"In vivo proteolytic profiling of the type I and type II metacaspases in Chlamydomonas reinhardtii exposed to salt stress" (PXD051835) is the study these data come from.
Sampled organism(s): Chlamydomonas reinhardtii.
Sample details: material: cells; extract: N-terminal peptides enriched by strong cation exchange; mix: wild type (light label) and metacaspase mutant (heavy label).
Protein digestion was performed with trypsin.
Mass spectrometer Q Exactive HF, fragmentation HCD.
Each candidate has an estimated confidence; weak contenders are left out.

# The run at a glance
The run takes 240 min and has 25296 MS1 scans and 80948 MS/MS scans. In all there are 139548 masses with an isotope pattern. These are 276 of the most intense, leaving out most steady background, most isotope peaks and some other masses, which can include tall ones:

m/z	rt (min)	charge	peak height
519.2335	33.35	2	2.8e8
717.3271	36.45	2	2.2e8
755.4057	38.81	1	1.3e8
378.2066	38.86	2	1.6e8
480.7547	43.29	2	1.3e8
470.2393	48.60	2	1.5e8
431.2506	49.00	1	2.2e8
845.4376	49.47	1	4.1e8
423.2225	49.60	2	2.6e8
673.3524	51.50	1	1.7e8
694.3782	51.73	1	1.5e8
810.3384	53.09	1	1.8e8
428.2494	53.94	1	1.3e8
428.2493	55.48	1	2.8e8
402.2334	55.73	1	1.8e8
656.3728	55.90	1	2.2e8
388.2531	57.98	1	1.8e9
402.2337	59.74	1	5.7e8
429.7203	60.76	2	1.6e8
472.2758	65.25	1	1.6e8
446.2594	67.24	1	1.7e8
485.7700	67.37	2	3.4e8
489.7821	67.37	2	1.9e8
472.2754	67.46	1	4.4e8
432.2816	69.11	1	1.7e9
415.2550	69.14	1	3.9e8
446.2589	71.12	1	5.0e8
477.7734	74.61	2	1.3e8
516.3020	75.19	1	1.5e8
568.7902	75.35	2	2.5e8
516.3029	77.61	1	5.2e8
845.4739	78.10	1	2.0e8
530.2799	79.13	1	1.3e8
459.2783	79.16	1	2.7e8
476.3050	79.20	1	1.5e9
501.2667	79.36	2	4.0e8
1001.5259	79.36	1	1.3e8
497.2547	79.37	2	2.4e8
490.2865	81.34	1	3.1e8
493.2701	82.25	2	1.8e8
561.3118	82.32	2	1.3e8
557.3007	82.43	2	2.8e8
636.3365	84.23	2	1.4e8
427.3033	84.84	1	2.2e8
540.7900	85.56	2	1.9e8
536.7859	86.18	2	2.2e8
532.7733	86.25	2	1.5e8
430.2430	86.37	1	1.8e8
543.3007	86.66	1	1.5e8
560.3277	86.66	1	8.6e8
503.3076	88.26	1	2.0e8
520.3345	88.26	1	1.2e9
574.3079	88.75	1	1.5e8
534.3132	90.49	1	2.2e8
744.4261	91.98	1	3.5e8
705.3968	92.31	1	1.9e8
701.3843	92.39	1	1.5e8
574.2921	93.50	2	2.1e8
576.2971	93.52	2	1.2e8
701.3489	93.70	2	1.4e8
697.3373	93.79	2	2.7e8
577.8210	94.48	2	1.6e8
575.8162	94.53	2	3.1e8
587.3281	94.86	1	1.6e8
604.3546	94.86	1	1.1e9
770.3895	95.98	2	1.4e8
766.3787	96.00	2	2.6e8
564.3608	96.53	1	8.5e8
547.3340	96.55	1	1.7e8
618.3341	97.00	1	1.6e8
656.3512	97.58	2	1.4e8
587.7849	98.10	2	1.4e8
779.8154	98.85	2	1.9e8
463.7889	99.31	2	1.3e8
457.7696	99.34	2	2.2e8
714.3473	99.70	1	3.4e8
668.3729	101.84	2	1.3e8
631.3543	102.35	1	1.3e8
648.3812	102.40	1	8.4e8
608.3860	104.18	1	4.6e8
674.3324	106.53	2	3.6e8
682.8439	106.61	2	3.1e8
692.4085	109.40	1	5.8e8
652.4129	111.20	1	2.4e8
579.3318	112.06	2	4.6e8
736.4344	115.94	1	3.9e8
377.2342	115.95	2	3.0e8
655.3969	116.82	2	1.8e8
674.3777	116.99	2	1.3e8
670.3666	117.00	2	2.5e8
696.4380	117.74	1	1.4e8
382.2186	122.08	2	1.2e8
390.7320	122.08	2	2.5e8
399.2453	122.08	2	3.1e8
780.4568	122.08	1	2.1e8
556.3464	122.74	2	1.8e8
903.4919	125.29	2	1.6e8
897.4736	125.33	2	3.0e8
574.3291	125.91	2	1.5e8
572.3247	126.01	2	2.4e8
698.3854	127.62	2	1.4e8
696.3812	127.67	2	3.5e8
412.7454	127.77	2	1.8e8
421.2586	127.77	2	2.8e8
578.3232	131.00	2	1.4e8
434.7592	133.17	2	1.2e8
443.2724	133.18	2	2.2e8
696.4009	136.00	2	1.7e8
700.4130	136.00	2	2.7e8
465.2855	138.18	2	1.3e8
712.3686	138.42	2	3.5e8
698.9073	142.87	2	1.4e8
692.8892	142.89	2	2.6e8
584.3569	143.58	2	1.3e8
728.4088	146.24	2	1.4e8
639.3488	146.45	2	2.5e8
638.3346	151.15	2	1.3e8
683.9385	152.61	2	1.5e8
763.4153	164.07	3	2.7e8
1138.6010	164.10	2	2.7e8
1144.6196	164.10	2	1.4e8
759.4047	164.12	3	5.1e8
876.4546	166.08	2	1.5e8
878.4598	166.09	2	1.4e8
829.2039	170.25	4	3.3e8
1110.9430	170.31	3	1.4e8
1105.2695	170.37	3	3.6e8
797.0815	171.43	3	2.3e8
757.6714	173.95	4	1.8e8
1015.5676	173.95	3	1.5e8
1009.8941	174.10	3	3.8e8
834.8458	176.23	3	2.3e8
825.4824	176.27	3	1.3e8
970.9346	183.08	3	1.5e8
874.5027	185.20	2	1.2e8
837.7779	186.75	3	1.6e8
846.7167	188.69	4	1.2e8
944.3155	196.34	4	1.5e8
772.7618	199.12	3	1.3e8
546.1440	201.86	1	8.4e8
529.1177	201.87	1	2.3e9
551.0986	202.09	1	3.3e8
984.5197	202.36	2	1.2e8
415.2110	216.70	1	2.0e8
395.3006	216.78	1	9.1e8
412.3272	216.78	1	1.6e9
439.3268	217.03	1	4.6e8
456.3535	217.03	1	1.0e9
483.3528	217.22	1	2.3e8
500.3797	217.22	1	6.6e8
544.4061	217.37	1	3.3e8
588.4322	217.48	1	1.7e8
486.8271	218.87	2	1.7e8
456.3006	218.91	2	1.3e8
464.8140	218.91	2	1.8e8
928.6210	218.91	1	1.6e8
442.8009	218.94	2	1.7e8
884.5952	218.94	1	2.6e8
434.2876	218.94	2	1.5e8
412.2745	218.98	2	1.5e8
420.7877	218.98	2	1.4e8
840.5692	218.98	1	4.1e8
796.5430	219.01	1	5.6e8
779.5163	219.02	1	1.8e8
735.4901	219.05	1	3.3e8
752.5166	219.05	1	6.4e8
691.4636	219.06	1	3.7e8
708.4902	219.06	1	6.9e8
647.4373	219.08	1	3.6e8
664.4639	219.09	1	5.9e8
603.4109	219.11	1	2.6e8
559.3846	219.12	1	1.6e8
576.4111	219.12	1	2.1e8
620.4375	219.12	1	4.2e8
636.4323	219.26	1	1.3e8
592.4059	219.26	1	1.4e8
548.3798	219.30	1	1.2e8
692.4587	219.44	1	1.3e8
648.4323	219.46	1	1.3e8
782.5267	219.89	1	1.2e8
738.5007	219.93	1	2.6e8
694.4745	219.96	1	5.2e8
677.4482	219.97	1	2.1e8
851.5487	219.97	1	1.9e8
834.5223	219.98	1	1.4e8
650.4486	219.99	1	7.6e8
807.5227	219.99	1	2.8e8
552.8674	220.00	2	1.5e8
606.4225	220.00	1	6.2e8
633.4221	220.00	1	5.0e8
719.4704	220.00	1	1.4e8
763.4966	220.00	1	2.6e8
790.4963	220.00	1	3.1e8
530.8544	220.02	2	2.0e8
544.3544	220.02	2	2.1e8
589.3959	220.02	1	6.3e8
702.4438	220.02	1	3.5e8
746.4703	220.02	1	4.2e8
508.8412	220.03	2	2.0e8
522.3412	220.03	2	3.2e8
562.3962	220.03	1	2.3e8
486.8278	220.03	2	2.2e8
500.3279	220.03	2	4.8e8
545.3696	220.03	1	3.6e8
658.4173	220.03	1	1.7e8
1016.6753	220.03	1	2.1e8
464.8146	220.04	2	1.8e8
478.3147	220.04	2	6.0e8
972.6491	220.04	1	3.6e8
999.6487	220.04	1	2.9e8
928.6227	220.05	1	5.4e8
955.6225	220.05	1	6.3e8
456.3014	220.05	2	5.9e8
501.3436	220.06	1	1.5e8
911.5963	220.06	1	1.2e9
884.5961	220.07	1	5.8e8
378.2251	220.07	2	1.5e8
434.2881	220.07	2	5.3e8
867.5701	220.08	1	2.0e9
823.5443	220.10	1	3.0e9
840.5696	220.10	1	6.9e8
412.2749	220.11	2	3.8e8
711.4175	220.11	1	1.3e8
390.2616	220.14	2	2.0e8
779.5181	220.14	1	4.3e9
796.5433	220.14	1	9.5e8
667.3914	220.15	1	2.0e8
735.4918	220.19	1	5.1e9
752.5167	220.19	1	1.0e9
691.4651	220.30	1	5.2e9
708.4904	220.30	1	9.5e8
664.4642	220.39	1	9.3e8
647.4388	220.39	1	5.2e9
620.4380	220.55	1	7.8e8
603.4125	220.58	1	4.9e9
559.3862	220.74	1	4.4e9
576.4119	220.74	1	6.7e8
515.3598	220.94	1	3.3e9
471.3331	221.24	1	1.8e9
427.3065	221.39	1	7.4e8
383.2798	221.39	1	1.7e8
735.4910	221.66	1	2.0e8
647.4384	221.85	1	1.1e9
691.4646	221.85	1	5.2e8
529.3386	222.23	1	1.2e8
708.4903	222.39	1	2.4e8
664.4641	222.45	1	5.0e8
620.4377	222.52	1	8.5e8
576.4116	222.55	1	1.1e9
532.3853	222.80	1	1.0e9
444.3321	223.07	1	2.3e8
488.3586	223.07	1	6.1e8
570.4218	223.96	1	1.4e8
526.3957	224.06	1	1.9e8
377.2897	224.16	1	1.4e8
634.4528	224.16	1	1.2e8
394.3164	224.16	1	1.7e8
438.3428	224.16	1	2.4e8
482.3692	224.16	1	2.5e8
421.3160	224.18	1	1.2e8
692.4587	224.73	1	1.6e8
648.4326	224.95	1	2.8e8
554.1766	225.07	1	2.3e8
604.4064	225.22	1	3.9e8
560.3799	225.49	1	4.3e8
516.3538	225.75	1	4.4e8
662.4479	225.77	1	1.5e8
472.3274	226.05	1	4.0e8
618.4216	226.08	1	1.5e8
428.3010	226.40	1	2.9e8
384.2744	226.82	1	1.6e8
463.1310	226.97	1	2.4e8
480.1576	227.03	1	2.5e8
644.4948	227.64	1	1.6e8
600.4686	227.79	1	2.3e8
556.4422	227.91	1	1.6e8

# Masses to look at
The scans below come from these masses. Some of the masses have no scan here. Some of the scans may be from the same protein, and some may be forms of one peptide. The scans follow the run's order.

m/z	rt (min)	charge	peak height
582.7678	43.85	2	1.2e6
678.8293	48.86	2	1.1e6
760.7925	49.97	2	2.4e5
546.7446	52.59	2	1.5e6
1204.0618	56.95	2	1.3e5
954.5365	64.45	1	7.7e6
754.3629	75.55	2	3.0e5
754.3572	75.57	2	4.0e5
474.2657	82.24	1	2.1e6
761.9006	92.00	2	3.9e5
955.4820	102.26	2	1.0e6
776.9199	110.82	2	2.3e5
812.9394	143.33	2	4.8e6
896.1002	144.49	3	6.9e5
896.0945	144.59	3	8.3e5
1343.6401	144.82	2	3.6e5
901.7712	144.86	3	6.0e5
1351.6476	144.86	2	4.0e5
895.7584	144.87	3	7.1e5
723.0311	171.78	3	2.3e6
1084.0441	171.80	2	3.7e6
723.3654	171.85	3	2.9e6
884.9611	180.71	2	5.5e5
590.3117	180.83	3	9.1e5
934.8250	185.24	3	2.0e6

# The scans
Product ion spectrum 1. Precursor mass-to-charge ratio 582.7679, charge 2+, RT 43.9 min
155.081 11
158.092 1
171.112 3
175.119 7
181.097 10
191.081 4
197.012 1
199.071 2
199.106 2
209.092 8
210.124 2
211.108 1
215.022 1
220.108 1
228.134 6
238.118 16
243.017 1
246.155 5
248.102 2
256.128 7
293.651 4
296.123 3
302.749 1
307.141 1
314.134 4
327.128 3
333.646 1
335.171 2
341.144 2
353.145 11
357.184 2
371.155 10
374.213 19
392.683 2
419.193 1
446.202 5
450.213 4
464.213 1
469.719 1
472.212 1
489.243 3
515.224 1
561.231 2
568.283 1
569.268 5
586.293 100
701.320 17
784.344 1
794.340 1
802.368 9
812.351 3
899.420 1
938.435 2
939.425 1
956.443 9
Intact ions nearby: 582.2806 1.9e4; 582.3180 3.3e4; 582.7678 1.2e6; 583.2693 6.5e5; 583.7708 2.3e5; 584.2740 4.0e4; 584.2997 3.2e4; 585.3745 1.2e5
Matched peaks:
| m/z | ion |
|---|---|
| 175.119 | y1 |
| 246.155 | y2 |
| 374.213 | y3 |
| 489.243 | y4 |
| 586.293 | y5 |
| 293.651 | y5++ |
| 701.320 | y6 |
| 802.368 | y7 |
| 899.420 | y8 |
| 450.213 | y8++ |
| 956.443 | y9 |
| 209.092 | b2 |
| 464.213 | b5 |
| 158.092 | y1-NH3 |
| 357.184 | y3-NH3 |
| 472.212 | y4-NH3 |
| 568.283 | y5-H2O |
| 569.268 | y5-NH3 |
| 392.683 | y7-H2O++ |
| 938.435 | y9-H2O |
| 469.719 | y9-H2O++ |
| 191.081 | b2-H2O |
| 248.102 | b3-H2O |
| 446.202 | b5-H2O |
| 561.231 | b6-H2O |
| 181.097 | a2 |
| 238.118 | a3 |
| 155.081 | int PG |
| 171.112 | int PT-CO |
| 199.106 | int PT |
| 256.128 | int GPT |
| 296.123 | int PTD-H2O |
| 314.134 | int PTD |
| 341.144 | int PDQ |
| 371.155 | int GPTD |
Rank 1: [Gln->pyro-Glu]-QPGPTDPDQAR (99%)
Source protein: adenylate kinase (CHLRE_12g519950v5, A0A2K3D425)

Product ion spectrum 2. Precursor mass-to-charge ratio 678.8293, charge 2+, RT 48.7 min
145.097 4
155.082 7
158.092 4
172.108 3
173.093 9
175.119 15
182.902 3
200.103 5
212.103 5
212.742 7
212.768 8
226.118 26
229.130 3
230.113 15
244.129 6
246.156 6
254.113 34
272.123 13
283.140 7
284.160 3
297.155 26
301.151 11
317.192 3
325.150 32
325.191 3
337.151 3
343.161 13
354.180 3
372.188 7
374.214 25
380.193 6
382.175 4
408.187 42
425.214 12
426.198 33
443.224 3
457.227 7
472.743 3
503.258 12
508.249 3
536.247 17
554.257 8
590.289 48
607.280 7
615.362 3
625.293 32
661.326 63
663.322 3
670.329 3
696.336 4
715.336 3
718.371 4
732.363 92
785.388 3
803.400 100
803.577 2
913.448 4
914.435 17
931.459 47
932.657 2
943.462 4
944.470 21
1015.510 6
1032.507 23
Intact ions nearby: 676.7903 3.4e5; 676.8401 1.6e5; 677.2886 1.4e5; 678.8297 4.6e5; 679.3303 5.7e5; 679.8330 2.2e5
Matched peaks:
| m/z | ion |
|---|---|
| 175.119 | y1 |
| 246.156 | y2 |
| 317.192 | y3 |
| 374.214 | y4 |
| 503.258 | y5 |
| 590.289 | y6 |
| 661.326 | y7 |
| 732.363 | y8 |
| 803.400 | y9 |
| 931.459 | y10 |
| 1032.507 | y11 |
| 254.113 | b3 |
| 325.150 | b4 |
| 426.198 | b5 |
| 554.257 | b6 |
| 625.293 | b7 |
| 696.336 | b8 |
| 158.092 | y1-NH3 |
| 229.130 | y2-NH3 |
| 715.336 | y8-NH3 |
| 785.388 | y9-H2O |
| 913.448 | y10-H2O |
| 914.435 | y10-NH3 |
| 457.227 | y10-H2O++ |
| 508.249 | y11-NH3++ |
| 408.187 | b5-H2O |
| 536.247 | b6-H2O |
| 607.280 | b7-H2O |
| 155.082 | a2 |
| 226.118 | a3 |
| 297.155 | a4 |
| 145.097 | int AT-CO |
| 172.108 | int QA-CO |
| 173.093 | int AT |
| 200.103 | int QA |
| 212.103 | int TQ-H2O |
| 230.113 | int TQ |
| 244.129 | int AAT |
| 283.140 | int ATQ-H2O |
| 301.151 | int ATQ |
| 372.188 | int AATQ |
Rank 1: [Gln->pyro-Glu]-QAAATQAAASEGAAR (99%)
Source protein: adenylate kinase (CHLRE_12g519950v5, A0A2K3D425)

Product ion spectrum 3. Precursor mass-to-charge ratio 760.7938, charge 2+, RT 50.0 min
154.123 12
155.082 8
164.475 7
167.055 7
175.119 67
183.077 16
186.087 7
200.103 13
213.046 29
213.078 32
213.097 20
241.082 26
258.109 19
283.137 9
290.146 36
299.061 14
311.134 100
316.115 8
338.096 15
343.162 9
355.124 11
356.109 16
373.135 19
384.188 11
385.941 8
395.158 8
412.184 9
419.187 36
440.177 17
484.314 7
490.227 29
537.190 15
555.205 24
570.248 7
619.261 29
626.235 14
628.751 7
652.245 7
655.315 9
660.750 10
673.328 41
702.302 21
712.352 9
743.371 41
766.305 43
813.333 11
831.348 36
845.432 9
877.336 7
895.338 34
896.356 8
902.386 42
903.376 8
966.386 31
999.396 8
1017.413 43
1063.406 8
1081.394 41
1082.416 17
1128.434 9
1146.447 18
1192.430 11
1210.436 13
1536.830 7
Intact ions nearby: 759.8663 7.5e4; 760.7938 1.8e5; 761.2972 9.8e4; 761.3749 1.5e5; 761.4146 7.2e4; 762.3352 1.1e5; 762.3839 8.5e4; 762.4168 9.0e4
Matched peaks:
| m/z | ion |
|---|---|
| 175.119 | y1 |
| 290.146 | y2 |
| 419.187 | y3 |
| 490.227 | y4 |
| 619.261 | y5 |
| 766.305 | y6 |
| 895.338 | y7 |
| 966.386 | y8 |
| 1081.394 | y9 |
| 1210.436 | y10 |
| 183.077 | b2 |
| 311.134 | b3 |
| 440.177 | b4 |
| 555.205 | b5 |
| 626.235 | b6 |
| 702.302 | y6-CH4SO |
| 831.348 | y7-CH4SO |
| 877.336 | y7-H2O |
| 902.386 | y8-CH4SO |
| 1017.413 | y9-CH4SO |
| 1063.406 | y9-H2O |
| 1146.447 | y10-CH4SO |
| 1192.430 | y10-H2O |
| 660.750 | y11-H2O++ |
| 537.190 | b5-H2O |
| 155.082 | a2 |
| 283.137 | a3 |
| 412.184 | a4 |
| 200.103 | int AQ |
| 258.109 | int QE |
| 316.115 | int EDA |
| 355.124 | int QED-H2O |
| 373.135 | int QED |
Rank 1: [Gln->pyro-Glu]-QAQEDAEM[Oxidation]EAEDR (99%)
Source protein: Uncharacterized protein (CHLRE_04g216000v5, A0A2K3DTQ6)

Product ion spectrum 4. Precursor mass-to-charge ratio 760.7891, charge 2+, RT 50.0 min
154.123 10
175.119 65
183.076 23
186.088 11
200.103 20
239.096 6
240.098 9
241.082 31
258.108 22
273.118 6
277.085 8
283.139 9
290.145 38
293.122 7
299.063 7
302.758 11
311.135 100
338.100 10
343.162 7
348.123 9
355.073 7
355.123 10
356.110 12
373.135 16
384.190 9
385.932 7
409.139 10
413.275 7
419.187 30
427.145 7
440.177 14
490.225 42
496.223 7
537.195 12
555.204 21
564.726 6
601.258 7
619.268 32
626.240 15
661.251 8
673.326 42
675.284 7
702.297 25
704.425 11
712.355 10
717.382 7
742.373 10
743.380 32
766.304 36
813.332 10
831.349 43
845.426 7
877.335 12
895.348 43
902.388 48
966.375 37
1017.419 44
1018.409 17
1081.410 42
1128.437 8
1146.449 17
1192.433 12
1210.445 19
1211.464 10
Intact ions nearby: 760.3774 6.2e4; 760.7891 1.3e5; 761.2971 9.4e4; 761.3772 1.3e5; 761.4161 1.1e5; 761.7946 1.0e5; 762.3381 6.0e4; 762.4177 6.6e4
The same precursor as scan 3 and at about the same time. Shared peaks include that scan's y3, y4, y5, y6, y7, y8, y9 and y10.
Matched peaks:
| m/z | ion |
|---|---|
| 175.119 | y1 |
| 290.145 | y2 |
| 419.187 | y3 |
| 490.225 | y4 |
| 619.268 | y5 |
| 766.304 | y6 |
| 895.348 | y7 |
| 966.375 | y8 |
| 1081.410 | y9 |
| 1210.445 | y10 |
| 183.076 | b2 |
| 311.135 | b3 |
| 440.177 | b4 |
| 555.204 | b5 |
| 626.240 | b6 |
| 273.118 | y2-NH3 |
| 601.258 | y5-H2O |
| 831.349 | y7-CH4SO |
| 877.335 | y7-H2O |
| 902.388 | y8-CH4SO |
| 1146.449 | y10-CH4SO |
| 1192.433 | y10-H2O |
| 661.251 | y11-NH3++ |
| 293.122 | b3-H2O |
| 537.195 | b5-H2O |
| 283.139 | a3 |
| 200.103 | int AQ |
| 240.098 | int QE-H2O |
| 258.108 | int QE |
| 277.085 | int EM[Oxidation] |
| 348.123 | int AEM[Oxidation] |
| 355.123 | int QED-H2O |
| 373.135 | int QED |
Rank 1: [Gln->pyro-Glu]-QAQEDAEM[Oxidation]EAEDR (99%)
Source protein: Uncharacterized protein (CHLRE_04g216000v5, A0A2K3DTQ6)

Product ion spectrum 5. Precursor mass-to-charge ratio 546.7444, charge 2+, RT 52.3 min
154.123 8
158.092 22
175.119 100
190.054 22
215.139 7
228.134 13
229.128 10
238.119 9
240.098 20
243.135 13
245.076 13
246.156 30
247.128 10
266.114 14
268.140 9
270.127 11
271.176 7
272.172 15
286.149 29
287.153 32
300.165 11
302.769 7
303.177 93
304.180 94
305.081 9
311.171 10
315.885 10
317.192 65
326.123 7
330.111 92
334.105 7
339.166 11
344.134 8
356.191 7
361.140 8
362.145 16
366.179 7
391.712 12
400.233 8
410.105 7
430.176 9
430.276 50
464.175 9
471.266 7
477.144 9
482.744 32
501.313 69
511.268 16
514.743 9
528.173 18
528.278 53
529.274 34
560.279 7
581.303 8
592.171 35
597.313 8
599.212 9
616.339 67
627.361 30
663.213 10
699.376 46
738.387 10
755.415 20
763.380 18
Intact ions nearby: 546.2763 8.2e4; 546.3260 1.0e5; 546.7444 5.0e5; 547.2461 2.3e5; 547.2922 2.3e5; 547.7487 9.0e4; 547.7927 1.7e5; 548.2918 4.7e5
Matched peaks:
| m/z | ion |
|---|---|
| 175.119 | y1 |
| 246.156 | y2 |
| 317.192 | y3 |
| 430.276 | y4 |
| 501.313 | y5 |
| 616.339 | y6 |
| 763.380 | y7 |
| 330.111 | b3 |
| 477.144 | b4 |
| 592.171 | b5 |
| 663.213 | b6 |
| 158.092 | y1-NH3 |
| 229.128 | y2-NH3 |
| 300.165 | y3-NH3 |
| 699.376 | y7-CH4SO |
| 266.114 | b3-CH4SO |
| 528.173 | b5-CH4SO |
| 599.212 | b6-CH4SO |
| 514.743 | prec-CH4SO++ |
| 334.105 | int M[Oxidation]DA |
| 410.105 | int M[Oxidation]M[Oxidation]D |
Rank 1: [Gln->pyro-Glu]-QAM[Oxidation]M[Oxidation]DALAAR (99%)
Source protein: Uncharacterized protein (CHLRE_02g143650v5, A0A2K3E3Z3)

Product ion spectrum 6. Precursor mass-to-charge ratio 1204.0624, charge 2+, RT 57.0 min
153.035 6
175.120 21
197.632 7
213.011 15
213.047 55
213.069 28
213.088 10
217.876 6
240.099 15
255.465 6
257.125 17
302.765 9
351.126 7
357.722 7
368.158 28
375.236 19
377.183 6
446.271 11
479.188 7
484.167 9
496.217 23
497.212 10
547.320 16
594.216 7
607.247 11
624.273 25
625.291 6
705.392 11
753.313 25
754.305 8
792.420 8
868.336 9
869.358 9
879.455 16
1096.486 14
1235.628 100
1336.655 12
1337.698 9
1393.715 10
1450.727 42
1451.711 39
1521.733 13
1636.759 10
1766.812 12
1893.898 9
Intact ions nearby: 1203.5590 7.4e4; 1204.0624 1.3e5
Matched peaks:
| m/z | ion |
|---|---|
| 175.120 | y1 |
| 375.236 | y3 |
| 446.271 | y4 |
| 547.320 | y5 |
| 705.392 | y7 |
| 792.420 | y8 |
| 879.455 | y9 |
| 1235.628 | y13 |
| 1336.655 | y14 |
| 1393.715 | y15 |
| 1450.727 | y16 |
| 1521.733 | y17 |
| 1636.759 | y18 |
| 1893.898 | y20 |
| 257.125 | b2 |
| 240.099 | b2-NH3 |
| 368.158 | b3-NH3 |
| 496.217 | b4-NH3 |
| 624.273 | b5-NH3 |
| 753.313 | b6-NH3 |
| 868.336 | b7-NH3 |
Rank 1: QQQQQEDAGGTPSTASSSATATVR as its M+1 isotope (95%)
Source protein: UBX domain-containing protein (CHLRE_02g143547v5, A0A2K3E4K5)

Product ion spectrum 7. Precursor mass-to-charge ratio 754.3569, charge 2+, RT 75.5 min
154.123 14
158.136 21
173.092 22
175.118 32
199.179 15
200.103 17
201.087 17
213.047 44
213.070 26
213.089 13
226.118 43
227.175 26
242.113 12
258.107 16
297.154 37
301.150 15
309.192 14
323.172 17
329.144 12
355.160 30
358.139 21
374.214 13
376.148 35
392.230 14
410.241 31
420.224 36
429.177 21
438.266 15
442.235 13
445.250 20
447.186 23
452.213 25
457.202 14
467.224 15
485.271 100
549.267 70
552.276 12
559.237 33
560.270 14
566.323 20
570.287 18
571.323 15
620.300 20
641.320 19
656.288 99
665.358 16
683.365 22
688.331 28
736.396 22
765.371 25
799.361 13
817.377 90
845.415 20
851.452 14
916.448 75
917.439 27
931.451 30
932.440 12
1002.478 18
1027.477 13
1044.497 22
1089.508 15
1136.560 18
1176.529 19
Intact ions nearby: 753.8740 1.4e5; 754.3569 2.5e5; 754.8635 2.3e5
Matched peaks:
| m/z | ion |
|---|---|
| 175.118 | y1 |
| 374.214 | y3 |
| 445.250 | y4 |
| 560.270 | y5 |
| 688.331 | y6 |
| 817.377 | y7 |
| 916.448 | y8 |
| 1044.497 | y9 |
| 799.361 | y7-H2O |
| 1027.477 | y9-NH3 |
| 549.267 | y10-H2O++ |
| 376.148 | b3-NH3 |
| 447.186 | b4-NH3 |
| 301.150 | int TAQ |
Rank 1: QYTAQVEQDAQAR (99%)
Source protein: Uncharacterized protein (CHLRE_17g715653v5, A0A2K3CPW6)

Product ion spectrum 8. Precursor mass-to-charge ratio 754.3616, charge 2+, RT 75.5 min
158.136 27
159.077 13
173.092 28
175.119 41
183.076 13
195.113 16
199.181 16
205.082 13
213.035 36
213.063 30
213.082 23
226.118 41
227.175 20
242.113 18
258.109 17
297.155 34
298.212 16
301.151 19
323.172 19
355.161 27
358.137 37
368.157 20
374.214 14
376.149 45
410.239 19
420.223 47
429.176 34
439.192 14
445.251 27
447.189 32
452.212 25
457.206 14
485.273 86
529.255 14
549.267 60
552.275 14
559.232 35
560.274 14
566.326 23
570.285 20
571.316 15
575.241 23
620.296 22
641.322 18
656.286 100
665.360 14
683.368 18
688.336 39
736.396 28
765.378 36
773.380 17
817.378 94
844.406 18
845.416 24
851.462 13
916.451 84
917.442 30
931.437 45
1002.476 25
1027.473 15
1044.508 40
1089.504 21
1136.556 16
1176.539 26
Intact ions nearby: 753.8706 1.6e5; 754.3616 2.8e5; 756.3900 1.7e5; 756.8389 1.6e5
Same precursor as scan 7 and at about the same time. Shared peaks include scan 7's y1, y3, y4, y5, y6, y7, y8 and y9.
Matched peaks:
| m/z | ion |
|---|---|
| 175.119 | y1 |
| 374.214 | y3 |
| 445.251 | y4 |
| 560.274 | y5 |
| 688.336 | y6 |
| 817.378 | y7 |
| 916.451 | y8 |
| 1044.508 | y9 |
| 1027.473 | y9-NH3 |
| 549.267 | y10-H2O++ |
| 376.149 | b3-NH3 |
| 447.189 | b4-NH3 |
| 575.241 | b5-NH3 |
| 301.151 | int TAQ |
Rank 1: QYTAQVEQDAQAR (99%)
Source protein: Uncharacterized protein (CHLRE_17g715653v5, A0A2K3CPW6)

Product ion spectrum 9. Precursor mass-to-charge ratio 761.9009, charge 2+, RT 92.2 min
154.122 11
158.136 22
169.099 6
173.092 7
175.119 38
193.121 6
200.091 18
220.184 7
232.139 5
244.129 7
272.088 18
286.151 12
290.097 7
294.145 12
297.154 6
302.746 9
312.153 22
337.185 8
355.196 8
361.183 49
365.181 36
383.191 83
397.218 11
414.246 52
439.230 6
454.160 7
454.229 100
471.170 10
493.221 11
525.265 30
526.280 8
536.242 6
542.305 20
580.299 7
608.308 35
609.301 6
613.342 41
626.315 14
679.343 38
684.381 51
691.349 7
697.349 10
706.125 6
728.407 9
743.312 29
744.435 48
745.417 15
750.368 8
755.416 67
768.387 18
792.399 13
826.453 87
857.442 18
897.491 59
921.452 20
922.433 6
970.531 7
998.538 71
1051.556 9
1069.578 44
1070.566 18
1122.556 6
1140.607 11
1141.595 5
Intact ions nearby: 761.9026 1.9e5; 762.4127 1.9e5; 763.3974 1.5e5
Matched peaks:
| m/z | ion |
|---|---|
| 175.119 | y1 |
| 414.246 | y4 |
| 542.305 | y5 |
| 613.342 | y6 |
| 684.381 | y7 |
| 755.416 | y8 |
| 826.453 | y9 |
| 897.491 | y10 |
| 998.538 | y11 |
| 1069.578 | y12 |
| 1140.607 | y13 |
| 312.153 | b3 |
| 383.191 | b4 |
| 454.229 | b5 |
| 525.265 | b6 |
| 626.315 | b7 |
| 697.349 | b8 |
| 768.387 | b9 |
| 397.218 | y4-NH3 |
| 1051.556 | y12-H2O |
| 526.280 | y12-H2O++ |
| 294.145 | b3-H2O |
| 365.181 | b4-H2O |
| 608.308 | b7-H2O |
| 679.343 | b8-H2O |
| 355.196 | a4 |
| 169.099 | int PA |
| 173.092 | int TA |
| 244.129 | int TAA |
| 297.154 | int AQP |
Rank 1: [Gln->pyro-Glu]-QVTAAATAAAAAQPAAR (99%)
Source protein: Uncharacterized protein (CHLRE_07g341950v5, A0A2K3DKL4)

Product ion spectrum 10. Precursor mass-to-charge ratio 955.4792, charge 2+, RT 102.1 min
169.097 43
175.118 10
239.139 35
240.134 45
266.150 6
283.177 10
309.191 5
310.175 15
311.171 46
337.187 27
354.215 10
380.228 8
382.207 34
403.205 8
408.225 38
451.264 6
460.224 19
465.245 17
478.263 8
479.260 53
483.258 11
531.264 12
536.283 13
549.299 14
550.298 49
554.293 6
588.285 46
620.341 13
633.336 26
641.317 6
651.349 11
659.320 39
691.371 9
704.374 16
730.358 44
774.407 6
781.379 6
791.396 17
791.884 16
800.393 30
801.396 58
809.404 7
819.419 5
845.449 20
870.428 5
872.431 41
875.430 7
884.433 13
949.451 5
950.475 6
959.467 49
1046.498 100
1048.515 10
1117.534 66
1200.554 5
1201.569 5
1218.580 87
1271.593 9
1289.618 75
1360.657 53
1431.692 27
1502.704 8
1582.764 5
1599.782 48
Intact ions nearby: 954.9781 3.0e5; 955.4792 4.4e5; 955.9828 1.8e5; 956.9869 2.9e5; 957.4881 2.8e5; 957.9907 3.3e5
Matched peaks:
| m/z | ion |
|---|---|
| 175.118 | y1 |
| 403.205 | y4 |
| 460.224 | y5 |
| 531.264 | y6 |
| 588.285 | y7 |
| 659.320 | y8 |
| 730.358 | y9 |
| 801.396 | y10 |
| 872.431 | y11 |
| 959.467 | y12 |
| 1046.498 | y13 |
| 1117.534 | y14 |
| 1218.580 | y15 |
| 1289.618 | y16 |
| 1360.657 | y17 |
| 1431.692 | y18 |
| 1599.782 | y20 |
| 800.393 | y20++ |
| 884.433 | y22++ |
| 240.134 | b3 |
| 311.171 | b4 |
| 408.225 | b5 |
| 479.260 | b6 |
| 550.298 | b7 |
| 1271.593 | y16-H2O |
| 1582.764 | y20-NH3 |
| 791.396 | y20-H2O++ |
| 791.884 | y20-NH3++ |
| 875.430 | y22-H2O++ |
| 283.177 | a4 |
| 380.228 | a5 |
| 451.264 | a6 |
| 169.097 | int AP |
| 266.150 | int PAP |
| 337.187 | int APAP |
| 382.207 | int PAAAA |
| 483.258 | int PAAAAT |
Rank 1: AAPAPAAAATASSAAAAGAGGGNR (99%)
Source protein: Eukaryotic translation initiation factor 3 subunit A (CHLRE_13g564250v5, A0A2K3CZ51)

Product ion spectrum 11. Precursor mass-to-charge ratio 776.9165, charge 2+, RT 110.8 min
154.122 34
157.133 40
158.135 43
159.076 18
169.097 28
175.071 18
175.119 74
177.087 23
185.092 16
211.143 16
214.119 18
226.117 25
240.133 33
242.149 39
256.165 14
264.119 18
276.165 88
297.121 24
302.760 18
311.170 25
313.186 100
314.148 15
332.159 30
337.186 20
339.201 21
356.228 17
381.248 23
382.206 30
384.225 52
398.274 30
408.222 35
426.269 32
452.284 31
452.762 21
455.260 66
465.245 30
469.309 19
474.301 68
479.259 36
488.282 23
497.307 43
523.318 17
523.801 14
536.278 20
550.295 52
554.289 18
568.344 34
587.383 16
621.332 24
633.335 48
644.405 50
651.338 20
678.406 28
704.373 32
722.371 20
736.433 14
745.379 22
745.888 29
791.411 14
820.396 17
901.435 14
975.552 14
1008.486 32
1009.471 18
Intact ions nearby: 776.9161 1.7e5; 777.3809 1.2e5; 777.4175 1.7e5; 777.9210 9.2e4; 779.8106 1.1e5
Matched peaks:
| m/z | ion |
|---|---|
| 177.087 | y2 |
| 264.119 | y3 |
| 256.165 | b3 |
| 313.186 | b4 |
| 426.269 | b5 |
| 497.307 | b6 |
| 568.344 | b7 |
| 736.433 | b9 |
| 975.552 | b12 |
| 159.076 | y2-H2O |
| 398.274 | a5 |
| 469.309 | a6 |
Rank 1: AAIGLAAPAPAAAATASSA (99%)
Source protein: Eukaryotic translation initiation factor 3 subunit A (CHLRE_13g564250v5, A0A2K3CZ51)

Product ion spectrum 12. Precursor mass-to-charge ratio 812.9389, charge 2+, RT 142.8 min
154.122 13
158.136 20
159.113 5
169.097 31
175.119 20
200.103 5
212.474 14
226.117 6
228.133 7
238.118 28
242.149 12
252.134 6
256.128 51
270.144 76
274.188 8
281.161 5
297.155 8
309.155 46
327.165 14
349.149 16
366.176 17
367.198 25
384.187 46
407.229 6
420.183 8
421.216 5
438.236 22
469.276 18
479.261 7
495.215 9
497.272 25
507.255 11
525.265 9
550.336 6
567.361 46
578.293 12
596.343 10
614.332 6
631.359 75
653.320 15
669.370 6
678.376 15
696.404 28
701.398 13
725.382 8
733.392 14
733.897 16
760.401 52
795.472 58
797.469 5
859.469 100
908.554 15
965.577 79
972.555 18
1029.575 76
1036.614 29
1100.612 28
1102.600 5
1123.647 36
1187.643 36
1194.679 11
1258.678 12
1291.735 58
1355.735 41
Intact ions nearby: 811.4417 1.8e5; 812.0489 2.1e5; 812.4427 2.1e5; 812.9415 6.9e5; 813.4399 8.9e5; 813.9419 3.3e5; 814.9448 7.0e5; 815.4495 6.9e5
Matched peaks:
| m/z | ion |
|---|---|
| 175.119 | y1 |
| 1029.575 | y8 |
| 1100.612 | y9 |
| 1187.643 | y10 |
| 1258.678 | y11 |
| 367.198 | b4 |
| 438.236 | b5 |
| 525.265 | b6 |
| 507.255 | b6-H2O |
| 578.293 | b7-H2O |
| 653.320 | b13-NH3++ |
| 497.272 | a6 |
Rank 1: [Gln->pyro-Glu]-QAIAASALNRVEDKR (55%)
Source protein: Uncharacterized protein (CHLRE_06g283000v5, A0A2K3DPX6), if the peptide is right

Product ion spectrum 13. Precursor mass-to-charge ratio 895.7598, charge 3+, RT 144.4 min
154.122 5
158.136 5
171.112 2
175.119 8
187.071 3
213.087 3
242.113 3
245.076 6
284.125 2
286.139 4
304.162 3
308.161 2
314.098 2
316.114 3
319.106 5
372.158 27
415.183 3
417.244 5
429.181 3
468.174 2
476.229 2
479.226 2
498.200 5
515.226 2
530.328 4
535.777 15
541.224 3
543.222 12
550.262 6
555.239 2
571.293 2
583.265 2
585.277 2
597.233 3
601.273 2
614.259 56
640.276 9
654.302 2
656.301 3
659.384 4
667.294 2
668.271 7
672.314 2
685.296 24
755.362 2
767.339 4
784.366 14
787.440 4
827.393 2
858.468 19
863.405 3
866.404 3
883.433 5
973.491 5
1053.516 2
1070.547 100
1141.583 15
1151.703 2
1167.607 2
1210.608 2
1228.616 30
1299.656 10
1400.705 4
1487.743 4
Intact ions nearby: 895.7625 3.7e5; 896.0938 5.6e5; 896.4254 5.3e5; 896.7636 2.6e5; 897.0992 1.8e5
Matched peaks:
| m/z | ion |
|---|---|
| 175.119 | y1 |
| 304.162 | y2 |
| 417.244 | y3 |
| 530.328 | y4 |
| 858.468 | y7 |
| 973.491 | y8 |
| 1070.547 | y9 |
| 535.777 | y9++ |
| 1141.583 | y10 |
| 571.293 | y10++ |
| 1228.616 | y11 |
| 1299.656 | y12 |
| 1400.705 | y13 |
| 1487.743 | y14 |
| 866.404 | y16++ |
| 372.158 | b3 |
| 429.181 | b4 |
| 543.222 | b5 |
| 614.259 | b6 |
| 685.296 | b7 |
| 784.366 | b8 |
| 883.433 | b9 |
| 1053.516 | y9-NH3 |
| 1210.608 | y11-H2O |
| 308.161 | b3-CH4SO |
| 479.226 | b5-CH4SO |
| 550.262 | b6-CH4SO |
| 597.233 | b6-NH3 |
| 668.271 | b7-NH3 |
| 767.339 | b8-NH3 |
| 515.226 | a5 |
| 171.112 | int AV |
| 187.071 | int AD |
| 213.087 | int PD |
| 245.076 | int DE |
| 284.125 | int APD |
| 286.139 | int VAD |
| 316.114 | int ADE |
| 319.106 | int M[Oxidation]GN |
| 415.183 | int VADE |
| 541.224 | int PDAQE |
Rank 1: [Gln->pyro-Glu]-QLM[Oxidation]GNAAVVADESTASAPDAQEILER (99%)
Source protein: Protein phosphatase (CHLRE_06g256300v5, A0A2K3DMB9)

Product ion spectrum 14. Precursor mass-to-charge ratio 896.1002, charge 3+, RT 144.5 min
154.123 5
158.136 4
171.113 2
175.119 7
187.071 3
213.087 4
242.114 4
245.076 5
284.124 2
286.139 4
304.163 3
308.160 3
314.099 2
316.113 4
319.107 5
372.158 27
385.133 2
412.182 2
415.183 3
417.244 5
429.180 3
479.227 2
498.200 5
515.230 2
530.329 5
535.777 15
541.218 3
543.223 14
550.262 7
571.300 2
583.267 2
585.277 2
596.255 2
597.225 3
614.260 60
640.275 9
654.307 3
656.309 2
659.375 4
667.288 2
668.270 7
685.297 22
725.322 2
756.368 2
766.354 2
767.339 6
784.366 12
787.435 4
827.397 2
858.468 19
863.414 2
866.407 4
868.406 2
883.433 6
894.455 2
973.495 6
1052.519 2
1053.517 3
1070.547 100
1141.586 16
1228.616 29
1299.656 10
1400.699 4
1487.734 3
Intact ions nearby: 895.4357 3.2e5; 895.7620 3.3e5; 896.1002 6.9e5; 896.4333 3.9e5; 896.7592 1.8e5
Relative to scan 13, this peptide measures about 1.02 Da heavier. Shared peaks include scan 13's y9++, y10, y10++, y11, y12, y13, y14 and y16++.
Matched peaks:
| m/z | ion |
|---|---|
| 175.119 | y1 |
| 304.163 | y2 |
| 417.244 | y3 |
| 530.329 | y4 |
| 659.375 | y5 |
| 787.435 | y6 |
| 858.468 | y7 |
| 973.495 | y8 |
| 535.777 | y9++ |
| 1141.586 | y10 |
| 571.300 | y10++ |
| 1228.616 | y11 |
| 1299.656 | y12 |
| 1400.699 | y13 |
| 1487.734 | y14 |
| 866.407 | y16++ |
| 1052.519 | b11-H2O |
| 171.113 | int AV |
| 187.071 | int AD |
| 213.087 | int PD |
| 245.076 | int DE |
| 284.124 | int APD |
| 286.139 | int VAD |
| 316.113 | int ADE |
| 412.182 | int PDAQ |
| 415.183 | int VADE |
| 654.307 | int PDAQEI |
| 1053.517 | b11-H2O isotope |
Rank 1: QLMGNAAVVADESTASAPDAQEILER (98%)
Source protein: Protein phosphatase (CHLRE_06g256300v5, A0A2K3DMB9)

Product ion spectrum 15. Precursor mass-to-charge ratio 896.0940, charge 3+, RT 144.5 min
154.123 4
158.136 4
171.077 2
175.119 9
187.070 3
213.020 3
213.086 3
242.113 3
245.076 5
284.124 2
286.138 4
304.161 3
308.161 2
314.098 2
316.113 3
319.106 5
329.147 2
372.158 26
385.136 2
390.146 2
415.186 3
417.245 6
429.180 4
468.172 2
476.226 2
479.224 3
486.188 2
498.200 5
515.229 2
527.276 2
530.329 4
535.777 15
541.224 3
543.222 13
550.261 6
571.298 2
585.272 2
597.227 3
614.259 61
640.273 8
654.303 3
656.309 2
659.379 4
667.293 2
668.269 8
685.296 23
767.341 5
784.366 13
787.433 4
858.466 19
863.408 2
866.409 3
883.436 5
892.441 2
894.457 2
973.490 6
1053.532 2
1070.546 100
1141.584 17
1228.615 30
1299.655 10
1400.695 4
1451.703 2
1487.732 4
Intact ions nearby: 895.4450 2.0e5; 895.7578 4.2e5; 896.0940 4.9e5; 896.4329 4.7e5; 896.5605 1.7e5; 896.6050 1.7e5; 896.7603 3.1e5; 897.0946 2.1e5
Same precursor as scan 14 and at about the same time. Shared peaks include scan 14's y9++, y10, y10++, y11, y12, y13, y14 and y16++.
Matched peaks:
| m/z | ion |
|---|---|
| 175.119 | y1 |
| 304.161 | y2 |
| 417.245 | y3 |
| 530.329 | y4 |
| 787.433 | y6 |
| 858.466 | y7 |
| 973.490 | y8 |
| 535.777 | y9++ |
| 1141.584 | y10 |
| 571.298 | y10++ |
| 1228.615 | y11 |
| 1299.655 | y12 |
| 1400.695 | y13 |
| 1487.732 | y14 |
| 866.409 | y16++ |
| 187.070 | int AD |
| 213.086 | int PD |
| 245.076 | int DE |
| 284.124 | int APD |
| 286.138 | int VAD |
| 316.113 | int ADE |
| 329.147 | int AQE |
| 541.224 | int PDAQE |
Rank 1: QLMGNAAVVADESTASAPDAQEILER (90%)
Source protein: Protein phosphatase (CHLRE_06g256300v5, A0A2K3DMB9)

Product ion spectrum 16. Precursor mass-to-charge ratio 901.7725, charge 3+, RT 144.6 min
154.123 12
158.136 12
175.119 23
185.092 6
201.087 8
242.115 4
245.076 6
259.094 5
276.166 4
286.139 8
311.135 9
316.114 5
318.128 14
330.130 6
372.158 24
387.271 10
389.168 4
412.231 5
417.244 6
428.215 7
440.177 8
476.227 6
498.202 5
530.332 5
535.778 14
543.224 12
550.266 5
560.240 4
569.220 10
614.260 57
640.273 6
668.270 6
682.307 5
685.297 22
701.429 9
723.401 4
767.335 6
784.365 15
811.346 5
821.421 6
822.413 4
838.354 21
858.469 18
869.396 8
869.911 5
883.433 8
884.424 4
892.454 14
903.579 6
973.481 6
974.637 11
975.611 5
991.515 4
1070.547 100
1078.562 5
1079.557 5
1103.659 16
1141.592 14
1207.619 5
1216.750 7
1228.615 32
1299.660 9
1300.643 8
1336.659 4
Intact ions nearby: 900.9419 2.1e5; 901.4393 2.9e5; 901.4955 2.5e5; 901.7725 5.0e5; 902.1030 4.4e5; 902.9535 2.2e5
Matched peaks:
| m/z | ion |
|---|---|
| 175.119 | y1 |
| 417.244 | y3 |
| 530.332 | y4 |
| 858.469 | y7 |
| 973.481 | y8 |
| 1070.547 | y9 |
| 535.778 | y9++ |
| 1141.592 | y10 |
| 1228.615 | y11 |
| 1299.660 | y12 |
| 560.240 | b5 |
| 372.158 | b3-NH3 |
| 543.224 | b5-NH3 |
| 614.260 | b6-NH3 |
| 685.297 | b7-NH3 |
| 784.365 | b8-NH3 |
| 883.433 | b9-NH3 |
| 245.076 | int DE |
| 286.139 | int VAD |
| 316.114 | int ADE |
| 318.128 | int EST |
| 389.168 | int ESTA |
Rank 1: QLM[Oxidation]GNAAVVADESTASAPDAQEILER as its M+1 isotope (75%) or Q[Deamidated]LM[Oxidation]GNAAVVADESTASAPDAQEILER (15%)
The 1 Da shift has two readings: isotope or deamidation.
Source protein: Protein phosphatase (CHLRE_06g256300v5, A0A2K3DMB9)

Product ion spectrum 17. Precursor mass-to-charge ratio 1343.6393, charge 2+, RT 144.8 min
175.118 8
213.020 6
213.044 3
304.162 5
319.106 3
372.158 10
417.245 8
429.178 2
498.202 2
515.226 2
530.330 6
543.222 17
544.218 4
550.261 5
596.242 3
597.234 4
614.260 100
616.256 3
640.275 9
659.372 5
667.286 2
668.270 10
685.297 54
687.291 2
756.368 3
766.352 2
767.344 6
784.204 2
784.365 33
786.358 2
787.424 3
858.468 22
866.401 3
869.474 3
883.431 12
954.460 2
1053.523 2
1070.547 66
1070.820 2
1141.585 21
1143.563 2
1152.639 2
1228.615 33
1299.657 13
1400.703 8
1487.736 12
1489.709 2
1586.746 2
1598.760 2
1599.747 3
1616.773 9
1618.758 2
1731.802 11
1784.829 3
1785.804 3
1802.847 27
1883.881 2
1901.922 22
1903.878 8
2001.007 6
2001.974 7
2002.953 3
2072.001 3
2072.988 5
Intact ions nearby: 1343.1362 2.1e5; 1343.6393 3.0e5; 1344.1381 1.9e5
Same neutral mass as scan 15, in a different charge state and at about the same time. Recurring here: that scan's y6, y7, y10, y11, y12, y13, y14 and y16++.
Matched peaks:
| m/z | ion |
|---|---|
| 175.118 | y1 |
| 304.162 | y2 |
| 417.245 | y3 |
| 530.330 | y4 |
| 659.372 | y5 |
| 787.424 | y6 |
| 858.468 | y7 |
| 1141.585 | y10 |
| 1228.615 | y11 |
| 1299.657 | y12 |
| 1400.703 | y13 |
| 1487.736 | y14 |
| 1731.802 | y16 |
| 866.401 | y16++ |
| 1802.847 | y17 |
| 1901.922 | y18 |
| 2072.001 | y20 |
| 1616.773 | b17 |
| 1784.829 | y17-H2O |
| 1785.804 | y17-NH3 |
| 1883.881 | y18-H2O |
| 1598.760 | b17-H2O |
| 1599.747 | b17-NH3 |
| 2072.988 | y20 isotope |
Rank 1: QLMGNAAVVADESTASAPDAQEILER (90%)
Source protein: Protein phosphatase (CHLRE_06g256300v5, A0A2K3DMB9)

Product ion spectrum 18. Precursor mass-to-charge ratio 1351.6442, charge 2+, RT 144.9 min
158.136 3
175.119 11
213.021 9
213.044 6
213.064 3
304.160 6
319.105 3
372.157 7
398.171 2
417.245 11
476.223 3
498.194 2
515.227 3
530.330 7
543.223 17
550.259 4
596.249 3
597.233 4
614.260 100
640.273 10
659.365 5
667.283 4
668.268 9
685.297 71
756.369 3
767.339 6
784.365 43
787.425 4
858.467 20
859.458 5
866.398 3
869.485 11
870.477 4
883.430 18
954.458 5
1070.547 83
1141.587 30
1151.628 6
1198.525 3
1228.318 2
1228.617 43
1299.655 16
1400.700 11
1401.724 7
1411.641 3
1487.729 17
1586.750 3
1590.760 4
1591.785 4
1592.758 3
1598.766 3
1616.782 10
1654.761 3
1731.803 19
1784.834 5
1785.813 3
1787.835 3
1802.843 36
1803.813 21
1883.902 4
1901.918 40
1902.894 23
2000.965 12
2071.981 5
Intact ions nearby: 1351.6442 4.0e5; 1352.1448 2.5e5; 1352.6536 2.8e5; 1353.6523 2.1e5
Compared with scan 14, this peptide measures about 16.00 Da heavier. Recurring here: that scan's y6, y7, y10, y11, y12, y13, y14 and y16++.
Matched peaks:
| m/z | ion |
|---|---|
| 175.119 | y1 |
| 304.160 | y2 |
| 417.245 | y3 |
| 530.330 | y4 |
| 659.365 | y5 |
| 787.425 | y6 |
| 858.467 | y7 |
| 1070.547 | y9 |
| 1141.587 | y10 |
| 1228.617 | y11 |
| 1299.655 | y12 |
| 1400.700 | y13 |
| 1487.729 | y14 |
| 1616.782 | y15 |
| 1731.803 | y16 |
| 866.398 | y16++ |
| 1802.843 | y17 |
| 1901.918 | y18 |
| 2000.965 | y19 |
| 1598.766 | y15-H2O |
| 1784.834 | y17-H2O |
| 1785.813 | y17-NH3 |
| 1883.902 | y18-H2O |
| 372.157 | b3-NH3 |
| 543.223 | b5-NH3 |
| 614.260 | b6-NH3 |
| 685.297 | b7-NH3 |
| 784.365 | b8-NH3 |
| 883.430 | b9-NH3 |
| 954.458 | b10-NH3 |
| 1198.525 | b12-NH3 |
| 319.105 | int M[Oxidation]GN |
Rank 1: QLM[Oxidation]GNAAVVADESTASAPDAQEILER (99%)
Source protein: Protein phosphatase (CHLRE_06g256300v5, A0A2K3DMB9)

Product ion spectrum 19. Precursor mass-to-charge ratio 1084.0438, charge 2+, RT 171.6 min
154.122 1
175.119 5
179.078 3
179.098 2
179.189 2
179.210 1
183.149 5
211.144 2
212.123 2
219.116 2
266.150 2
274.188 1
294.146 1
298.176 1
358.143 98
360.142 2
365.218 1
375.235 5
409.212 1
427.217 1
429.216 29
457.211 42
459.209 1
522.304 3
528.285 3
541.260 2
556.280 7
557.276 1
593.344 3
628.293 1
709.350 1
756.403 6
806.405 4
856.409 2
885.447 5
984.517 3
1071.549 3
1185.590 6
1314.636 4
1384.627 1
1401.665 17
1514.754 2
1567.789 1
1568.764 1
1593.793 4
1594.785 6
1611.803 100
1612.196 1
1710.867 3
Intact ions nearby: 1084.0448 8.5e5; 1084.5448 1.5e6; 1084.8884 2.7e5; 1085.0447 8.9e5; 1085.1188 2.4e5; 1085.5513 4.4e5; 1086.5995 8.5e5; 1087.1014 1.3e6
Matched peaks:
| m/z | ion |
|---|---|
| 175.119 | y1 |
| 274.188 | y2 |
| 375.235 | y3 |
| 522.304 | y4 |
| 593.344 | y5 |
| 756.403 | y6 |
| 885.447 | y7 |
| 984.517 | y8 |
| 1071.549 | y9 |
| 1185.590 | y10 |
| 1314.636 | y11 |
| 1401.665 | y12 |
| 1514.754 | y13 |
| 1611.803 | y14 |
| 806.405 | y14++ |
| 1710.867 | y15 |
| 358.143 | b3 |
| 457.211 | b4 |
| 556.280 | b5 |
| 1384.627 | y12-NH3 |
| 1593.793 | y14-H2O |
| 1594.785 | y14-NH3 |
| 294.146 | b3-CH4SO |
| 429.216 | a4 |
| 528.285 | a5 |
| 183.149 | int PI-CO |
| 211.144 | int PI |
| 298.176 | int PIS |
| 427.217 | int PISE |
| 541.260 | int PISEN |
| 628.293 | int PISENS |
Rank 1: [Gln->pyro-Glu]-QVM[Oxidation]VVPISENSVEYAFTVR (99%)
Source protein: threonine--tRNA ligase (CHLRE_06g273300v5, A0A2K3DNH7)

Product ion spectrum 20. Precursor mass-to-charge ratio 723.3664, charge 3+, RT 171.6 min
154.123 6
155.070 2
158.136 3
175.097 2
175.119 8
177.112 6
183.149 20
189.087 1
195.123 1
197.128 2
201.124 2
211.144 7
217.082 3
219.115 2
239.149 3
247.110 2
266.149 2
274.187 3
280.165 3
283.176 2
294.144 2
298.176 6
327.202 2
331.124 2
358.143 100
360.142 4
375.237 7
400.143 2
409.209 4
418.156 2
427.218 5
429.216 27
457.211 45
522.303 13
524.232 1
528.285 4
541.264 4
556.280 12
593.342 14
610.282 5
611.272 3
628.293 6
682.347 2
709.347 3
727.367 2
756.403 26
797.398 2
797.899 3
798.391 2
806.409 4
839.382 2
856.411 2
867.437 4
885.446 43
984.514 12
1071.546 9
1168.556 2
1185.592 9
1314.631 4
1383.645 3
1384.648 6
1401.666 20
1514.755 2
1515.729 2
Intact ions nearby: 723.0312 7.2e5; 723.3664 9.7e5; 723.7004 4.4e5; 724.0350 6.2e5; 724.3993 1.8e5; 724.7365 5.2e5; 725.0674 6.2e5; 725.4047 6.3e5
Against scan 19, the neutral mass is about 1.00 Da heavier. Shared peaks include scan 19's y7, y8, y9, y10, y11, y12, y13 and y14++.
Matched peaks:
| m/z | ion |
|---|---|
| 175.119 | y1 |
| 274.187 | y2 |
| 375.237 | y3 |
| 522.303 | y4 |
| 593.342 | y5 |
| 756.403 | y6 |
| 885.446 | y7 |
| 984.514 | y8 |
| 1071.546 | y9 |
| 1185.592 | y10 |
| 1314.631 | y11 |
| 1401.666 | y12 |
| 1514.755 | y13 |
| 806.409 | y14++ |
| 867.437 | y7-H2O |
| 1168.556 | y10-NH3 |
| 1383.645 | y12-H2O |
| 1384.648 | y12-NH3 |
| 797.398 | y14-H2O++ |
| 797.899 | y14-NH3++ |
| 280.165 | int PIS-H2O |
| 298.176 | int PIS |
| 331.124 | int SEN |
| 418.156 | int SENS |
| 427.218 | int PISE |
| 541.264 | int PISEN |
| 628.293 | int PISENS |
Rank 1: QVMVVPISENSVEYAFTVR (90%)
Source protein: threonine--tRNA ligase (CHLRE_06g273300v5, A0A2K3DNH7)

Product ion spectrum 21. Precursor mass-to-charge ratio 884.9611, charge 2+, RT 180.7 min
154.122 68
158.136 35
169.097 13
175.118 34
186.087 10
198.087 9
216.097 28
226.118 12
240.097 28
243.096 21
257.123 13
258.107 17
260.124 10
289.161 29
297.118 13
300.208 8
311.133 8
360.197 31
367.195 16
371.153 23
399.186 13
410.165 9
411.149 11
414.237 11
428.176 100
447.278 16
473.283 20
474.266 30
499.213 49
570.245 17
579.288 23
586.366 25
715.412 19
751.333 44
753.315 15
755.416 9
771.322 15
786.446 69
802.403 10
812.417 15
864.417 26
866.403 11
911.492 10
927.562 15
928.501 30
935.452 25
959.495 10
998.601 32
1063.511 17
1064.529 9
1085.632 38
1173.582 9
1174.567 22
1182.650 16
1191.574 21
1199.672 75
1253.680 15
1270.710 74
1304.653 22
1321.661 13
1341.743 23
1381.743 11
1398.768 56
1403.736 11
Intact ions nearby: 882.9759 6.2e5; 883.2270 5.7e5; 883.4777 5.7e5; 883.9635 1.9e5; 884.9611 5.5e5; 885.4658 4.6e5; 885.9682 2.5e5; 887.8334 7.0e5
Matched peaks:
| m/z | ion |
|---|---|
| 175.118 | y1 |
| 289.161 | y3 |
| 360.197 | y4 |
| 473.283 | y5 |
| 586.366 | y6 |
| 715.412 | y7 |
| 786.446 | y8 |
| 998.601 | y10 |
| 1085.632 | y11 |
| 1199.672 | y12 |
| 1270.710 | y13 |
| 1341.743 | y14 |
| 1398.768 | y15 |
| 243.096 | b2 |
| 371.153 | b3 |
| 428.176 | b4 |
| 499.213 | b5 |
| 570.245 | b6 |
| 771.322 | b8 |
| 1182.650 | y12-NH3 |
| 1253.680 | y13-NH3 |
| 1381.743 | y15-NH3 |
| 410.165 | b4-H2O |
| 411.149 | b4-NH3 |
| 753.315 | b8-H2O |
| 866.403 | b9-H2O |
| 186.087 | int QG |
| 240.097 | int EQ-H2O |
| 257.123 | int QGA |
| 258.107 | int EQ |
| 414.237 | int NSLV |
Rank 1: [Acetyl]-AEQGAANSLVAELLAGGR (99%)
Source protein: CCAAT-binding factor domain-containing protein (CHLRE_01g068377v5, A0A2K3E8I4)

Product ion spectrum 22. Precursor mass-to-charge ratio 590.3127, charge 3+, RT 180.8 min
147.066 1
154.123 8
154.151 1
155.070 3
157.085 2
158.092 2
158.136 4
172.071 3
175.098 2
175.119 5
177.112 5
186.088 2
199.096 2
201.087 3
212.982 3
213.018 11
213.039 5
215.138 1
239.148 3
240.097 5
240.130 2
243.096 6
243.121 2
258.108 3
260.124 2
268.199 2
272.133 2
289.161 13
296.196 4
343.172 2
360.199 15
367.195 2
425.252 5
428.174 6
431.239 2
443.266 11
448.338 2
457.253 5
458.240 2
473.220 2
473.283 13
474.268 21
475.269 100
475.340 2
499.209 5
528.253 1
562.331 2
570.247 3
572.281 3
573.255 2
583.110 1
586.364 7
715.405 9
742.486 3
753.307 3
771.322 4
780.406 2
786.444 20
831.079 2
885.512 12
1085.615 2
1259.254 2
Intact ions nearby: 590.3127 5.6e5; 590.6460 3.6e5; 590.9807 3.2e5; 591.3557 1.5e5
The same neutral mass as scan 21, at another charge and at about the same time. Shared peaks include that scan's y1, y3, y4, y5, y6, y7, y8 and y11.
Matched peaks:
| m/z | ion |
|---|---|
| 175.119 | y1 |
| 289.161 | y3 |
| 360.199 | y4 |
| 473.283 | y5 |
| 586.364 | y6 |
| 715.405 | y7 |
| 786.444 | y8 |
| 885.512 | y9 |
| 443.266 | y9++ |
| 1085.615 | y11 |
| 243.096 | b2 |
| 428.174 | b4 |
| 499.209 | b5 |
| 570.247 | b6 |
| 771.322 | b8 |
| 158.092 | y1-NH3 |
| 272.133 | y3-NH3 |
| 343.172 | y4-NH3 |
| 753.307 | b8-H2O |
| 186.088 | int AGG |
Rank 1: [Acetyl]-AEQGAANSLVAELLAGGR (99%)
Source protein: CCAAT-binding factor domain-containing protein (CHLRE_01g068377v5, A0A2K3E8I4)

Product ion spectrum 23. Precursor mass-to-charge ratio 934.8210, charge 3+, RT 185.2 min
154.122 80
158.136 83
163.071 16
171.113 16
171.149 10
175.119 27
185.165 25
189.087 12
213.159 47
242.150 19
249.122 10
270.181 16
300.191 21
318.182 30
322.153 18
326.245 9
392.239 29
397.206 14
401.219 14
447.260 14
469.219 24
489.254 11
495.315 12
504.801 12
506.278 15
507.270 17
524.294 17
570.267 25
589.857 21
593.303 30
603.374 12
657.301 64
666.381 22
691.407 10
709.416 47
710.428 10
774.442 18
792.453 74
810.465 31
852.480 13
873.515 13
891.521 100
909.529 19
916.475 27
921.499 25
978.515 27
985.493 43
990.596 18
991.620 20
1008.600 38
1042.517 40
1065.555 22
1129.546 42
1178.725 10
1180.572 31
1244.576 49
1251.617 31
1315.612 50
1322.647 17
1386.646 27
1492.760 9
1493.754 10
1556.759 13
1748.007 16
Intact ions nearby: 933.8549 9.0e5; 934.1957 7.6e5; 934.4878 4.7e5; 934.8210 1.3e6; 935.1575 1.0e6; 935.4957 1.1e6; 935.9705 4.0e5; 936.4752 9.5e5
Matched peaks: -
Rank 1: unknown

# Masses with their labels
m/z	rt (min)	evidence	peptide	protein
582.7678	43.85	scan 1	[Gln->pyro-Glu]-QPGPTDPDQAR	adenylate kinase (A0A2K3D425)
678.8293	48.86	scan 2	[Gln->pyro-Glu]-QAAATQAAASEGAAR	adenylate kinase (A0A2K3D425)
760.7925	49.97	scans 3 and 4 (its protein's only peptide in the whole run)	[Gln->pyro-Glu]-QAQEDAEM[Oxidation]EAEDR	Uncharacterized protein (A0A2K3DTQ6) (rests on one peptide)
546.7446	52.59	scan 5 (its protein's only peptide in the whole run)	[Gln->pyro-Glu]-QAM[Oxidation]M[Oxidation]DALAAR	Uncharacterized protein (A0A2K3E3Z3) (rests on one peptide)
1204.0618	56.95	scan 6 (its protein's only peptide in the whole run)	QQQQQEDAGGTPSTASSSATATVR as its M+1 isotope	UBX domain-containing protein (A0A2K3E4K5) (rests on one peptide)
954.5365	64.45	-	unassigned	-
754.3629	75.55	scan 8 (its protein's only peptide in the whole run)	QYTAQVEQDAQAR	Uncharacterized protein (A0A2K3CPW6) (rests on one peptide)
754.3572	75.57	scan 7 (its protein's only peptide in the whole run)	QYTAQVEQDAQAR	Uncharacterized protein (A0A2K3CPW6) (rests on one peptide)
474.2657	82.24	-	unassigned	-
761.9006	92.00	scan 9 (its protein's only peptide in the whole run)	[Gln->pyro-Glu]-QVTAAATAAAAAQPAAR	Uncharacterized protein (A0A2K3DKL4) (rests on one peptide)
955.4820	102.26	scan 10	AAPAPAAAATASSAAAAGAGGGNR	Eukaryotic translation initiation factor 3 subunit A (A0A2K3CZ51)
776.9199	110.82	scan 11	AAIGLAAPAPAAAATASSA	Eukaryotic translation initiation factor 3 subunit A (A0A2K3CZ51)
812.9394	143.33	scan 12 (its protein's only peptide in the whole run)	[Gln->pyro-Glu]-QAIAASALNRVEDKR (uncertain)	Uncharacterized protein (A0A2K3DPX6), if the peptide is right (rests on one peptide)
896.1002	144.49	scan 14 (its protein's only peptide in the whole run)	QLMGNAAVVADESTASAPDAQEILER	Protein phosphatase (A0A2K3DMB9) (rests on one peptide)
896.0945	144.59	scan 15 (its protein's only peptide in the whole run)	QLMGNAAVVADESTASAPDAQEILER	Protein phosphatase (A0A2K3DMB9) (rests on one peptide)
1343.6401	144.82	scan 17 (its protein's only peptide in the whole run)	QLMGNAAVVADESTASAPDAQEILER	Protein phosphatase (A0A2K3DMB9) (rests on one peptide)
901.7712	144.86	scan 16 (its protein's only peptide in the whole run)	QLM[Oxidation]GNAAVVADESTASAPDAQEILER as its M+1 isotope (uncertain)	Protein phosphatase (A0A2K3DMB9) (rests on one peptide)
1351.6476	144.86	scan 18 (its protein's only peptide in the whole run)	QLM[Oxidation]GNAAVVADESTASAPDAQEILER	Protein phosphatase (A0A2K3DMB9) (rests on one peptide)
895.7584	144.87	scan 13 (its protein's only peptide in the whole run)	[Gln->pyro-Glu]-QLM[Oxidation]GNAAVVADESTASAPDAQEILER	Protein phosphatase (A0A2K3DMB9) (rests on one peptide)
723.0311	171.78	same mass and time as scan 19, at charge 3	[Gln->pyro-Glu]-QVM[Oxidation]VVPISENSVEYAFTVR	threonine--tRNA ligase (A0A2K3DNH7)
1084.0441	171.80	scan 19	[Gln->pyro-Glu]-QVM[Oxidation]VVPISENSVEYAFTVR	threonine--tRNA ligase (A0A2K3DNH7)
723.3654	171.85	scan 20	QVMVVPISENSVEYAFTVR	threonine--tRNA ligase (A0A2K3DNH7)
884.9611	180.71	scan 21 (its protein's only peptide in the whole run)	[Acetyl]-AEQGAANSLVAELLAGGR	CCAAT-binding factor domain-containing protein (A0A2K3E8I4) (rests on one peptide)
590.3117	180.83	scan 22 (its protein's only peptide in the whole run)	[Acetyl]-AEQGAANSLVAELLAGGR	CCAAT-binding factor domain-containing protein (A0A2K3E8I4) (rests on one peptide)
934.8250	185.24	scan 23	unassigned	-

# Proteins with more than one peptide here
- Scans 1 and 2: 2 peptides of adenylate kinase (CHLRE_12g519950v5, A0A2K3D425). These scans cover residues 1051-1061 and 2438-2452 of its 2540 residues.
- Scans 10 and 11: 2 peptides of Eukaryotic translation initiation factor 3 subunit A (CHLRE_13g564250v5, A0A2K3CZ51). These scans cover residues 864-892 of its 1033 residues.